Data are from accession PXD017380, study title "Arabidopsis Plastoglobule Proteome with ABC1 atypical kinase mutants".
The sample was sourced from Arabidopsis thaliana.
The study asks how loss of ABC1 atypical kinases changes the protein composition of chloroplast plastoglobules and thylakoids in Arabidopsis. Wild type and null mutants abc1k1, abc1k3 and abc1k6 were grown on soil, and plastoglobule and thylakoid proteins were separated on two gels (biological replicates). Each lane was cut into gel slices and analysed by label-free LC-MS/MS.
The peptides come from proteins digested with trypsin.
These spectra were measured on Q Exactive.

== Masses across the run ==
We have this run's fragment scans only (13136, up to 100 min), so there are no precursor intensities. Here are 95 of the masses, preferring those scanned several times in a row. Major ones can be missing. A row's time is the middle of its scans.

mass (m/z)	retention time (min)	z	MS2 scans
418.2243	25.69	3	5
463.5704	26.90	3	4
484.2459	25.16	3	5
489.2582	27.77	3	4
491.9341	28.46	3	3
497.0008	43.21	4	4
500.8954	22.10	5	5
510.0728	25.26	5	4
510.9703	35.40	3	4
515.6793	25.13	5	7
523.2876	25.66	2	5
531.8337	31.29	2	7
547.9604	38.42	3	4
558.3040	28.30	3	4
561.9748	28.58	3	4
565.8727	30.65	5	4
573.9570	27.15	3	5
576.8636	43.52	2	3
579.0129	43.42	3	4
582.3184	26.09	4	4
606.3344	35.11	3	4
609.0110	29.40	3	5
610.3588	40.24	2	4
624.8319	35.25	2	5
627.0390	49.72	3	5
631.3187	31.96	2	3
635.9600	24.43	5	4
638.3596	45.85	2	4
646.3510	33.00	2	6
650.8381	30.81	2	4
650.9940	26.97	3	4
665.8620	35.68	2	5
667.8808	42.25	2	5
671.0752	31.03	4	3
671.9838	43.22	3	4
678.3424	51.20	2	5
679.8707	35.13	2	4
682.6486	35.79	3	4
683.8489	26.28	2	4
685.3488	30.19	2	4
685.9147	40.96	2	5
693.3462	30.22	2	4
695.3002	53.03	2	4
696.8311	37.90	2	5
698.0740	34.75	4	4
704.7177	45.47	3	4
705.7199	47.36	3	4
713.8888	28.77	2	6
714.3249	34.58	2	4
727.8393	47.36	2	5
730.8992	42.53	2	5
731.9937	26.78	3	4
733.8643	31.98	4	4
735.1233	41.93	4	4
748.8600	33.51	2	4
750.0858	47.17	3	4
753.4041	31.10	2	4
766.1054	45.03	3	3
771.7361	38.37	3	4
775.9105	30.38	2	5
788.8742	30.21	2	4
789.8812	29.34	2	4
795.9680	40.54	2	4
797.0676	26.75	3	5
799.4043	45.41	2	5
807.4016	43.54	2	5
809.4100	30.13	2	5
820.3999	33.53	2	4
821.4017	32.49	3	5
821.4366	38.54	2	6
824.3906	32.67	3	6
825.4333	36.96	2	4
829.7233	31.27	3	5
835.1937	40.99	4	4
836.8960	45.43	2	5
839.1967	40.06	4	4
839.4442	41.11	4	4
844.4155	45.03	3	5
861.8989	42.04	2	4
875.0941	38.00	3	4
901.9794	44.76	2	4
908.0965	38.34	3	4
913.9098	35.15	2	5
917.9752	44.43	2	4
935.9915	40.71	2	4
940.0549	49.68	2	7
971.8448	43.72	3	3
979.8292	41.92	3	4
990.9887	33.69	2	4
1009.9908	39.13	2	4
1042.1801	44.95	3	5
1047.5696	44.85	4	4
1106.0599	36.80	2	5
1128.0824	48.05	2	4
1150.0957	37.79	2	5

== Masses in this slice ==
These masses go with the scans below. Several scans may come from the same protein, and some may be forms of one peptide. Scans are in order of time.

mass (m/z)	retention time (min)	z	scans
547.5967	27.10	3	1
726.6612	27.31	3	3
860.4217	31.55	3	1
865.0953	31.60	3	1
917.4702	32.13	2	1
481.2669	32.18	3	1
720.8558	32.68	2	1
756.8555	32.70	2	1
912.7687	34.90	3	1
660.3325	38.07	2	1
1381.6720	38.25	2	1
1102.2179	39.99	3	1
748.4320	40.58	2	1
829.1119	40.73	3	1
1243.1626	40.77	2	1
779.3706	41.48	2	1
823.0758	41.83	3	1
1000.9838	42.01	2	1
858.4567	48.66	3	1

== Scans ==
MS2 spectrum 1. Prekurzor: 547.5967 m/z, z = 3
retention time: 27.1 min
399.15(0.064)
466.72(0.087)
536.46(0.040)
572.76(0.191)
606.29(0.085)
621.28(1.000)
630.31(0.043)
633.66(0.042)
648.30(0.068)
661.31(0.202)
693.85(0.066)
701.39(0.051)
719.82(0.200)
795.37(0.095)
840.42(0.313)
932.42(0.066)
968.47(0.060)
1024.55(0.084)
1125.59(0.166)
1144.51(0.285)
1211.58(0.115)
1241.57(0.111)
Best hit: AINTPPDHFSADEAR 90%
From: AT1G30130 protein (At1g30130, Q9C6Z4)
Marked peaks: 466.72 y8^2+; 572.76 y10^2+; 621.28 y11^2+; 648.30 y6; 719.82 y13-H2O^2+; 795.37 y7; 932.42 y8; 1144.51 y10; 1241.57 y11

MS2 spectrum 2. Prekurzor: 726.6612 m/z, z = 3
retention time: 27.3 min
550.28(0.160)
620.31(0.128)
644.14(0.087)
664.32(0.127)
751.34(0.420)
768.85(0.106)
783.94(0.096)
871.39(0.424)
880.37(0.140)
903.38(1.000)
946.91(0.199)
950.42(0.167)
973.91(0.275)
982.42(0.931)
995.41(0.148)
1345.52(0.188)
Best hit: TIASPGHGIM[Oxidation]AMDESNATC[Propionamide]GK 20% or TIASPGHGIMAM[Oxidation]DESNATC[Propionamide]GK 10% or TIASP[Oxidation]GHGIMAMDESNATC[Propionamide]GK 10%
Too few site-determining ions to place the modification firmly.
From: Fructose-bisphosphate aldolase 1, chloroplastic (FBA1, Q9SJU4), if the peptide is right
Marked peaks (top candidate): 550.28 y5; 751.34 y7; 871.39 y17-CH4SO^2+; 880.37 y8; 903.38 y17^2+; 946.91 y18^2+; 950.42 y19-CH4SO^2+; 973.91 y19-NH3^2+; 982.42 y19^2+; 995.41 y9

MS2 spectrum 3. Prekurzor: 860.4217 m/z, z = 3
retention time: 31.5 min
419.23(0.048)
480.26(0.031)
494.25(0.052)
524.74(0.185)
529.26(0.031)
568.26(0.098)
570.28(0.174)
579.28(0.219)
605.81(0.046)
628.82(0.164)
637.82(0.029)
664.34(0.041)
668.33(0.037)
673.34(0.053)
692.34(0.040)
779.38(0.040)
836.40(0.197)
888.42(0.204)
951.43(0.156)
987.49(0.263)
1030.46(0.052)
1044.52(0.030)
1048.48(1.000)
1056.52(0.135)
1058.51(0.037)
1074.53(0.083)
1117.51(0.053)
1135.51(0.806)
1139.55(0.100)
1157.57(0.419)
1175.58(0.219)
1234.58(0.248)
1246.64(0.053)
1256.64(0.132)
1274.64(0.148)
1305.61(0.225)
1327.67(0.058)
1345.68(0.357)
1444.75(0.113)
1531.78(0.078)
Best hit: STLAGHTGYVSTVAVSPDGSLC[Carbamidomethyl]ASGGK 99%
From: Small ribosomal subunit protein RACK1z (RACK1A, O24456)
Marked peaks: 419.23 y5; 494.25 b10^2+; 524.74 y11^2+; 568.26 y12^2+; 579.28 b12-H2O^2+; 628.82 b13-H2O^2+; 637.82 b13^2+; 664.34 b14-H2O^2+; 668.33 b7; 673.34 b14^2+; 692.34 y7; 779.38 y8; 836.40 y9; 888.42 b9; 951.43 y10; 987.49 b10; 1030.46 y11-H2O; 1048.48 y11; 1056.52 b11-H2O; 1074.53 b11; 1117.51 y12-H2O; 1135.51 y12; 1139.55 y24^2+; 1157.57 b12-H2O; 1175.58 b12; 1234.58 y13; 1246.64 a13; 1256.64 b13-H2O; 1274.64 b13; 1305.61 y14; 1327.67 b14-H2O; 1345.68 b14; 1444.75 b15; 1531.78 b16

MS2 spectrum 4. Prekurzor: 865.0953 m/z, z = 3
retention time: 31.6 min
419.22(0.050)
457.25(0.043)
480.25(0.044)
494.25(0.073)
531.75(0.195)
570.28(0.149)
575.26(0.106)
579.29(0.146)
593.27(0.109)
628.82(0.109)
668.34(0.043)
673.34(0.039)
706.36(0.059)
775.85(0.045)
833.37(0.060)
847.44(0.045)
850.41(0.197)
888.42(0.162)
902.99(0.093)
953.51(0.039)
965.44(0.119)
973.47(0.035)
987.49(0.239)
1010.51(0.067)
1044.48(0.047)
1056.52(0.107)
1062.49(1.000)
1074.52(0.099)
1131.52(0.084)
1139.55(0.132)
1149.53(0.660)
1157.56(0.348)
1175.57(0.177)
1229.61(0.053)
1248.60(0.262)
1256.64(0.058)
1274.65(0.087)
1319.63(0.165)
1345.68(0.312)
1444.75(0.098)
Compared with scan 3, the neutral mass is about 14.02 Da heavier. The peaks in common include that scan's b10^2+, b11, b12, b13, b14, b14^2+, b15 and y5. Moved by the same mass, divided by the ion's charge: scan 3's y7 to 706.36, y9 to 850.41, y10 to 965.44, y11 to 1062.49, y11^2+ to 531.75.
Best hit: STLAGHTGYVSTVAVSPDGSLC[Propionamide]ASGGK 70%
From: Small ribosomal subunit protein RACK1z (RACK1A, O24456), if the peptide is right
Marked peaks: 419.22 y5; 494.25 b10^2+; 531.75 y11^2+; 575.26 y12^2+; 579.29 b12-H2O^2+; 593.27 y6; 628.82 b13-H2O^2+; 668.34 b7; 673.34 b14^2+; 706.36 y7; 850.41 y9; 888.42 b9; 965.44 y10; 987.49 b10; 1044.48 y11-H2O; 1056.52 b11-H2O; 1062.49 y11; 1074.52 b11; 1131.52 y12-H2O; 1149.53 y12; 1157.56 b12-H2O; 1175.57 b12; 1248.60 y13; 1256.64 b13-H2O; 1274.65 b13; 1319.63 y14; 1345.68 b14; 1444.75 b15

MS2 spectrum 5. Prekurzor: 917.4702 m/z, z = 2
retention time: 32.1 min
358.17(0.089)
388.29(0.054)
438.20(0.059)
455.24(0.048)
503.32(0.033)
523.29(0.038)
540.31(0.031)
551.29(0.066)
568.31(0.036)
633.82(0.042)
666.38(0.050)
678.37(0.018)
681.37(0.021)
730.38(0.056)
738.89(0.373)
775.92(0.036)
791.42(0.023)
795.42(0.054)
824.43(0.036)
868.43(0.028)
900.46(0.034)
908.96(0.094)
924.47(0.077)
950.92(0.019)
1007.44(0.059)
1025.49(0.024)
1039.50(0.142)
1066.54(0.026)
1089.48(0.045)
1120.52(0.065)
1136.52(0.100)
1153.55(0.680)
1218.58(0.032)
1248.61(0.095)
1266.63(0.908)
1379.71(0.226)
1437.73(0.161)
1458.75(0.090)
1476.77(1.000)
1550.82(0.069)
Best hit: VSGNPILNDEEYDKLK 99%
From: PGR5-like protein 1A, chloroplastic (PGRL1A, Q8H112)
Marked peaks: 358.17 b4; 388.29 y3; 438.20 b5-NH3; 503.32 y4; 540.31 a6; 551.29 b6-NH3; 568.31 b6; 633.82 y10^2+; 666.38 y5; 730.38 y12-NH3^2+; 738.89 y12^2+; 795.42 b8; 908.96 parent-NH3^2+; 924.47 y7; 1039.50 b10; 1136.52 y9-NH3; 1153.55 y9; 1248.61 y10-H2O; 1266.63 y10; 1379.71 y11; 1458.75 y12-H2O; 1476.77 y12

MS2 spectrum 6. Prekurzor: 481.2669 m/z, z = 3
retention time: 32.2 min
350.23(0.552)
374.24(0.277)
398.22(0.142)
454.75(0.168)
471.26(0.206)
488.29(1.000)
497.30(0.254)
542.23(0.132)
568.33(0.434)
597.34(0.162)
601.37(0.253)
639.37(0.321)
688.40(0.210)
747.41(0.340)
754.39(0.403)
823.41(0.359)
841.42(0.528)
Best hit: VLHFAADSININK 99%
From: Chorismate mutase 1, chloroplastic (CM1, P42738)
Marked peaks: 374.24 y3; 471.26 y4-NH3; 488.29 y4; 497.30 b4; 568.33 b5; 601.37 y5; 639.37 b6; 688.40 y6; 754.39 b7; 823.41 b8-H2O; 841.42 b8

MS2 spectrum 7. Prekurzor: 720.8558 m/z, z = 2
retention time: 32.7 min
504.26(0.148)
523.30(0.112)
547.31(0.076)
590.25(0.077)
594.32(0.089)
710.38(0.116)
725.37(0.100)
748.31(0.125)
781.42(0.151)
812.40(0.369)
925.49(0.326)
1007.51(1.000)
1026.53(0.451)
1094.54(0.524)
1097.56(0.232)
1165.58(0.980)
Best hit: FQASPEAYESAIK 99%
From: Chorismate mutase 1, chloroplastic (CM1, P42738)
Marked peaks: 504.26 y9^2+; 547.31 y5; 590.25 internal-PEAYE; 710.38 y6; 781.42 y7; 1007.51 y9; 1094.54 y10; 1165.58 y11
Likely interfering peptide: AGAGSATLSMAYAAAK/2 at m/z 720.87, with 594.32 y6; 725.37 y7; 812.40 y8; 925.49 y9; 1026.53 y10; 1097.56 y11

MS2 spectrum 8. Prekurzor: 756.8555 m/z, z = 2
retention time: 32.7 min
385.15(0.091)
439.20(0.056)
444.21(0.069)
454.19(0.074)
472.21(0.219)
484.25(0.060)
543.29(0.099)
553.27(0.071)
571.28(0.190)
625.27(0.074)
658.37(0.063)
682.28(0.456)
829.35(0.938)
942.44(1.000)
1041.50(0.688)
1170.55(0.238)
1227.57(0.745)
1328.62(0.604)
Best hit: SPTGEVIFGGETM[Dioxidation]R 85%
From: Photosystem II CP43 reaction center protein (psbC, P56778)
Marked peaks: 439.20 y3; 444.21 a5; 454.19 b5-H2O; 472.21 b5; 553.27 b6-H2O; 571.28 b6; 625.27 y5; 682.28 y6; 829.35 y7; 942.44 y8; 1041.50 y9; 1170.55 y10; 1227.57 y11; 1328.62 y12

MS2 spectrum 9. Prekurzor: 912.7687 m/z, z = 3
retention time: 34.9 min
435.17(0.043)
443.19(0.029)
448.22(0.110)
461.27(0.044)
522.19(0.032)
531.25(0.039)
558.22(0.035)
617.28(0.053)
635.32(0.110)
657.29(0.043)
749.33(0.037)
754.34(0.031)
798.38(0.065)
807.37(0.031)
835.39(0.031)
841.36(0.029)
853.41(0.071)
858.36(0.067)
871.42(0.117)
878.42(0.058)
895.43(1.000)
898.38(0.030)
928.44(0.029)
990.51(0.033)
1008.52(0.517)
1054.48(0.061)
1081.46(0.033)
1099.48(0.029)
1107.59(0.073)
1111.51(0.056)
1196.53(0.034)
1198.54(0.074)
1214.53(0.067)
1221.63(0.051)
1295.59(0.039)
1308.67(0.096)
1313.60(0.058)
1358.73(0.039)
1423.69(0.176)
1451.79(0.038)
Best hit: ATTEQSGPVGGDNVDSNVLPYC[Propionamide]SINK 90%
From: PGR5-like protein 1A, chloroplastic (PGRL1A, Q8H112)
Marked peaks: 448.22 y7^2+; 461.27 y4; 531.25 b5; 635.32 y5; 657.29 b7-H2O; 749.33 internal-PYC[Propionamide]SIN; 754.34 b8-H2O; 798.38 y6; 853.41 b9-H2O; 871.42 b9; 878.42 y7-NH3; 895.43 y7; 928.44 b10; 990.51 y8-H2O; 1008.52 y8; 1107.59 y9; 1196.53 b13-H2O; 1214.53 b13; 1221.63 y10; 1295.59 b14-H2O; 1308.67 y11; 1313.60 b14; 1423.69 y12

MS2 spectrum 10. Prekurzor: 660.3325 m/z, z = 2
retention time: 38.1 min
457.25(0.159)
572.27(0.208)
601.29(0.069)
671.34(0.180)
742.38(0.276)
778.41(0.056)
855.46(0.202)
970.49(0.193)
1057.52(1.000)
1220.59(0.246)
Best hit: VYSDLAVDYFK 99%
From: PGR5-like protein 1A, chloroplastic (PGRL1A, Q8H112)
Marked peaks: 457.25 y3; 572.27 y4; 671.34 y5; 742.38 y6; 855.46 y7; 970.49 y8; 1057.52 y9; 1220.59 y10

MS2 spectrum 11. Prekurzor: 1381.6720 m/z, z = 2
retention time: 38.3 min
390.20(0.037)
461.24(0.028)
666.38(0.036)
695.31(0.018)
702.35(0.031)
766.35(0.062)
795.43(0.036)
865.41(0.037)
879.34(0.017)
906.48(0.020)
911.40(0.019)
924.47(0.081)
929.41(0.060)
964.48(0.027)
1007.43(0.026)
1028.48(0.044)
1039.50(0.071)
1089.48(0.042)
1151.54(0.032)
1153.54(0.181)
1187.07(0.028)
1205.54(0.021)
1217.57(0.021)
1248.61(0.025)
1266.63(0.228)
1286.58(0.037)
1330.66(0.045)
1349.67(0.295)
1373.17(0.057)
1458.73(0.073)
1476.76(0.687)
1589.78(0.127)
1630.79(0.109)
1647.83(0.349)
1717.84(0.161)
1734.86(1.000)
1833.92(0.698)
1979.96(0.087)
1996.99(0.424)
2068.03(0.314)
Compared with scan 5, this peptide measures about 928.40 Da heavier. Shared peaks include that scan's y5, y7, y9, y10 and y12. Moved by the same mass: scan 5's b4 to 1286.58 (b12 here).
Best hit: FLEASM[Oxidation]AYVSGNPILNDEEYDKLK 99%
From: PGR5-like protein 1A, chloroplastic (PGRL1A, Q8H112)
Marked peaks: 390.20 b3; 461.24 b4; 666.38 y5; 695.31 b6; 702.35 b7-CH4SO; 766.35 b7; 795.43 y6; 865.41 b8-CH4SO; 911.40 b8-H2O; 924.47 y7; 929.41 b8; 964.48 b9-CH4SO; 1028.48 b9; 1039.50 y8; 1151.54 y20^2+; 1153.54 y9; 1187.07 y21^2+; 1248.61 y10-H2O; 1266.63 y10; 1286.58 b12; 1349.67 parent-CH4SO^2+; 1373.17 parent-NH3^2+; 1476.76 y12; 1630.79 y14-NH3; 1647.83 y14; 1717.84 y15-NH3; 1734.86 y15; 1833.92 y16; 1979.96 y17-NH3; 1996.99 y17; 2068.03 y18

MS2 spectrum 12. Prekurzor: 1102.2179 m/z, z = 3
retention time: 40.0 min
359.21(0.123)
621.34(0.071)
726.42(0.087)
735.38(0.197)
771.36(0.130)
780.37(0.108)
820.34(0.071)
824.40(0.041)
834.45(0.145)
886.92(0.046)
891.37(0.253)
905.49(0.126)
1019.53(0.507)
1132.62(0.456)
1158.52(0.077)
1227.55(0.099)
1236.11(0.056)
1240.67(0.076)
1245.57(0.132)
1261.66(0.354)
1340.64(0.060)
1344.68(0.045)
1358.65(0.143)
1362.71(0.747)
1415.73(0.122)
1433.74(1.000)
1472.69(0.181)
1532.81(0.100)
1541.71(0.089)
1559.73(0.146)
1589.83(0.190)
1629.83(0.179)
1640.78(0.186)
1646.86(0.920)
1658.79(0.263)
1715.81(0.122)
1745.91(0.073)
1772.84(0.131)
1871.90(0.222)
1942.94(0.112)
Best hit: SAEYMTHAPLGSLNSVGGVATEINAVNYVSPR 99%
From: Photosystem II CP43 reaction center protein (psbC, P56778)
Marked peaks: 359.21 y3; 621.34 y5; 735.38 y6; 771.36 b15-H2O^2+; 780.37 b15^2+; 820.34 b7; 834.45 y7; 886.92 b18^2+; 891.37 b8; 905.49 y8; 1019.53 y9; 1132.62 y10; 1158.52 b11; 1227.55 b12-H2O; 1236.11 b25^2+; 1245.57 b12; 1261.66 y11; 1340.64 b13-H2O; 1358.65 b13; 1362.71 y12; 1415.73 y13-H2O; 1433.74 y13; 1472.69 b14; 1532.81 y14; 1541.71 b15-H2O; 1559.73 b15; 1589.83 y15; 1629.83 y16-NH3; 1640.78 b16-H2O; 1646.86 y16; 1658.79 b16; 1715.81 b17; 1745.91 y17; 1772.84 b18; 1871.90 b19; 1942.94 b20

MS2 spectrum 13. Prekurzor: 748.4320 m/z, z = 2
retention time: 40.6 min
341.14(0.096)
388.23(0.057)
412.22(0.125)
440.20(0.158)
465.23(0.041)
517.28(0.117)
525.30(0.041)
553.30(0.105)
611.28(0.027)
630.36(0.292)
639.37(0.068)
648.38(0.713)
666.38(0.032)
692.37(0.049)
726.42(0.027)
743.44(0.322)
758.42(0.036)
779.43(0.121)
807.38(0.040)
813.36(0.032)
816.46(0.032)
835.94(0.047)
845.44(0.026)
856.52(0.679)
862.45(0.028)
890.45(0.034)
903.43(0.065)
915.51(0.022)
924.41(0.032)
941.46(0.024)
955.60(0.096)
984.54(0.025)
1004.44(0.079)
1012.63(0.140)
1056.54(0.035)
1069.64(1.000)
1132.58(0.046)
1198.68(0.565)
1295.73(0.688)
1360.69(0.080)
Best hit: SLPEGGVLLLENVR 99%
From: Phosphoglycerate kinase 1, chloroplastic (PGK1, Q9LD57) (or a close relative)
Marked peaks: 388.23 y3; 517.28 y4; 553.30 internal-PEGGVL; 630.36 y5; 639.37 y12-H2O^2+; 648.38 y12^2+; 726.42 y6-NH3; 743.44 y6; 856.52 y7; 955.60 y8; 1012.63 y9; 1069.64 y10; 1198.68 y11; 1295.73 y12

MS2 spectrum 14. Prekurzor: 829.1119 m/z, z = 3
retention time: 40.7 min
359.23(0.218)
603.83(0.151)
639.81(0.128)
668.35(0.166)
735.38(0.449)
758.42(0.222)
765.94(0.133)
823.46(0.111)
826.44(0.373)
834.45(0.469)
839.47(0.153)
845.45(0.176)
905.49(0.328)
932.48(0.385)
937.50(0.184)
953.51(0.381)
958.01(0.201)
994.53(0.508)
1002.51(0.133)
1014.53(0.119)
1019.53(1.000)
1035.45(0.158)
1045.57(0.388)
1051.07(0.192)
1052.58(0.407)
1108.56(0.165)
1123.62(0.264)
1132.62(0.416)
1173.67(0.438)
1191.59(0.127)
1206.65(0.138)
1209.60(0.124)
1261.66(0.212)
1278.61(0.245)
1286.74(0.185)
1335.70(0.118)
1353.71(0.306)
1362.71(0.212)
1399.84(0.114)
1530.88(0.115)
Relative to scan 12, this peptide measures about 819.32 Da lighter. The peaks in common include scan 12's y6, y7, y8, y9, y10, y11 and y12. Moved by the same mass: that scan's b16 to 839.47 (b9 here), b18 to 953.51 (b11 here), b19 to 1052.58 (b12 here), b20 to 1123.62 (b13 here).
Best hit: APLGSLNSVGGVATEINAVNYVSPR 90%
From: Photosystem II CP43 reaction center protein (psbC, P56778)
Marked peaks: 735.38 y6; 834.45 y7; 839.47 b9; 905.49 y8; 953.51 b11; 1002.51 y9-NH3; 1019.53 y9; 1052.58 b12; 1123.62 b13; 1132.62 y10; 1206.65 b14-H2O; 1261.66 y11; 1335.70 b15-H2O; 1353.71 b15; 1362.71 y12

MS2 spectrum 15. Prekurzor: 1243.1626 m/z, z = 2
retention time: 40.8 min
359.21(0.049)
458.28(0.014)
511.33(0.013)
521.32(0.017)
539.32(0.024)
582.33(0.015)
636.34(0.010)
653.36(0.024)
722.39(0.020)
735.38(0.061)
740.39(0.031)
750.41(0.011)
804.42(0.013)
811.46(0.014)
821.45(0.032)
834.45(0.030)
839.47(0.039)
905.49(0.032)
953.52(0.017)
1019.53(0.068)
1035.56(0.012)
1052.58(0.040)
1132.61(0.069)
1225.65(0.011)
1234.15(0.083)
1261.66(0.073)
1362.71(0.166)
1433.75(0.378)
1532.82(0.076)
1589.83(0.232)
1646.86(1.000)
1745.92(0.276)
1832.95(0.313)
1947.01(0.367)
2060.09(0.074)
The same neutral mass as scan 14, at another charge and at about the same time. Shared peaks include scan 14's b12, y6, y7, y8, y9, y10, y11 and y12.
Best hit: APLGSLNSVGGVATEINAVNYVSPR 99%
From: Photosystem II CP43 reaction center protein (psbC, P56778)
Marked peaks: 458.28 y4; 521.32 b6-H2O; 539.32 b6; 582.33 internal-PLGSLN; 636.34 b7-NH3; 653.36 b7; 722.39 b8-H2O; 735.38 y6; 740.39 b8; 821.45 b9-H2O; 834.45 y7; 839.47 b9; 905.49 y8; 953.52 b11; 1019.53 y9; 1035.56 b12-NH3; 1052.58 b12; 1132.61 y10; 1234.15 parent-H2O^2+; 1261.66 y11; 1362.71 y12; 1433.75 y13; 1532.82 y14; 1589.83 y15; 1646.86 y16; 1745.92 y17; 1832.95 y18; 1947.01 y19; 2060.09 y20

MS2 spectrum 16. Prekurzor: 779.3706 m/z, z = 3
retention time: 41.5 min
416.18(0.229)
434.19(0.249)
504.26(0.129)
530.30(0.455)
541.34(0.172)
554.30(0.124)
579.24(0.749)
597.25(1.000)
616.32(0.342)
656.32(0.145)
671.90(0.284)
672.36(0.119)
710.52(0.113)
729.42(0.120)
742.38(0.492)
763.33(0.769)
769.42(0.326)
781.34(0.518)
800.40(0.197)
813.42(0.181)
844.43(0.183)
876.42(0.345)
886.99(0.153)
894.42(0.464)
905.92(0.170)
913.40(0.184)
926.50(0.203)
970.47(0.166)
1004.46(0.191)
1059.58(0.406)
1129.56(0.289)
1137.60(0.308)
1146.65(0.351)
Best hit: no peptide assigned

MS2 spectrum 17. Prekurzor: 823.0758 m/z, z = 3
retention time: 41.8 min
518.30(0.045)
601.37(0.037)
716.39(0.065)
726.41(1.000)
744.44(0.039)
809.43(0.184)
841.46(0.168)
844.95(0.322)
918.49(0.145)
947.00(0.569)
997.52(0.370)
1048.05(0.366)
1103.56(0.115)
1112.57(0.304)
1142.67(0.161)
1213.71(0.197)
Best hit: DQETTGFAWW[Dioxidation]AGNARLINLSGK 80% or DQETTGFAW[Dioxidation]WAGNARLINLSGK 10%
Too few site-determining ions to place the modification firmly.
From: Photosystem II CP43 reaction center protein (psbC, P56778)
Marked peaks (top candidate): 518.30 y5; 716.39 y13^2+; 809.43 y14^2+; 844.95 y15^2+; 918.49 y16^2+; 947.00 y17^2+; 997.52 y18^2+; 1048.05 y19^2+; 1103.56 y20-H2O^2+; 1112.57 y20^2+; 1142.67 y11; 1213.71 y12

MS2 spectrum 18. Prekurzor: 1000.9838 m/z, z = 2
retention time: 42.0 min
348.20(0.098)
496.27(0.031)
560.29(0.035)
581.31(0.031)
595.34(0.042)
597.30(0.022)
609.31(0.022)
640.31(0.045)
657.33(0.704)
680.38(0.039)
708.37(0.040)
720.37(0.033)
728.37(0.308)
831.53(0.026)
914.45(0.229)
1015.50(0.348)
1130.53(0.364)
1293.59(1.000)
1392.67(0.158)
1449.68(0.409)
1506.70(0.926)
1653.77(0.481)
Best hit: ALYFGGVYDTWAPGGGDVR 99%
From: Photosystem II CP43 reaction center protein (psbC, P56778)
Marked peaks: 348.20 b3; 560.29 y6; 581.31 a6; 609.31 b6; 640.31 y7-NH3; 657.33 y7; 680.38 a7; 708.37 b7; 728.37 y8; 914.45 y9; 1015.50 y10; 1130.53 y11; 1293.59 y12; 1392.67 y13; 1449.68 y14; 1506.70 y15; 1653.77 y16

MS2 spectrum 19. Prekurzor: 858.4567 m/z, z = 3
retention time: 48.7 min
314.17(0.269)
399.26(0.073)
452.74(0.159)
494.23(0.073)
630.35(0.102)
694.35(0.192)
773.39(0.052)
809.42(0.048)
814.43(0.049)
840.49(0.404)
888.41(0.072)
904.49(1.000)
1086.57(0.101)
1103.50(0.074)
Best hit: VVDIPNSM[Oxidation]TILDELLPISIEM[Oxidation]AK 90%
From: Bifunctional dTDP-4-dehydrorhamnose 3,5-epimerase/dTDP-4-dehydrorhamnose reductase (NRS/ER, Q9LQ04)
Marked peaks: 314.17 b3; 452.74 y8^2+; 494.23 y4; 630.35 y11^2+; 694.35 y6; 840.49 y8-CH4SO; 904.49 y8; 1086.57 b10

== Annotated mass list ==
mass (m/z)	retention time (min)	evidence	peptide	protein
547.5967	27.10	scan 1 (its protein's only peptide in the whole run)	AINTPPDHFSADEAR	AT1G30130 protein (Q9C6Z4) (rests on one peptide)
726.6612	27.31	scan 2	TIASPGHGIM[Oxidation]AMDESNATC[Propionamide]GK (only a guess)	FBA1, if the peptide is right
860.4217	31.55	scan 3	STLAGHTGYVSTVAVSPDGSLC[Carbamidomethyl]ASGGK	RACK1A
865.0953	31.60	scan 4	STLAGHTGYVSTVAVSPDGSLC[Propionamide]ASGGK (uncertain)	RACK1A, if the peptide is right
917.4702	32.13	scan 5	VSGNPILNDEEYDKLK	PGRL1A
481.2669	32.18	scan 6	VLHFAADSININK	CM1
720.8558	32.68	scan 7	FQASPEAYESAIK	CM1
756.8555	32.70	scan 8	SPTGEVIFGGETM[Dioxidation]R	psbC
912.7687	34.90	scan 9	ATTEQSGPVGGDNVDSNVLPYC[Propionamide]SINK	PGRL1A
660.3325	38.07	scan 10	VYSDLAVDYFK	PGRL1A
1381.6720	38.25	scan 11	FLEASM[Oxidation]AYVSGNPILNDEEYDKLK	PGRL1A
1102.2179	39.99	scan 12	SAEYMTHAPLGSLNSVGGVATEINAVNYVSPR	psbC
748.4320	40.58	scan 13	SLPEGGVLLLENVR	PGK1 (or a close relative)
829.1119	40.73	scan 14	APLGSLNSVGGVATEINAVNYVSPR	psbC
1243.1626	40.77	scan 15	APLGSLNSVGGVATEINAVNYVSPR	psbC
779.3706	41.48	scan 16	unassigned	-
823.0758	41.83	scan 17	DQETTGFAWW[Dioxidation]AGNARLINLSGK (site uncertain)	psbC
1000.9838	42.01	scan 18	ALYFGGVYDTWAPGGGDVR	psbC
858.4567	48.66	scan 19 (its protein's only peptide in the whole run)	VVDIPNSM[Oxidation]TILDELLPISIEM[Oxidation]AK	NRS/ER (rests on one peptide)

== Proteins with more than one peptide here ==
- Scans 5, 9, 10 and 11: 4 peptides of PGR5-like protein 1A, chloroplastic (PGRL1A, Q8H112). These scans cover residues 61-86, 143-166 and 190-200 of its 324 residues.
- Scans 6 and 7: 2 peptides of Chorismate mutase 1, chloroplastic (CM1, P42738). These scans cover residues 177-189 and 241-253 of its 340 residues.
- Scans 8, 12, 14, 15, 17 and 18: 5 peptides of Photosystem II CP43 reaction center protein (psbC, P56778). These scans cover residues 27-48, 179-197, 344-357 and 392-423 of its 473 residues.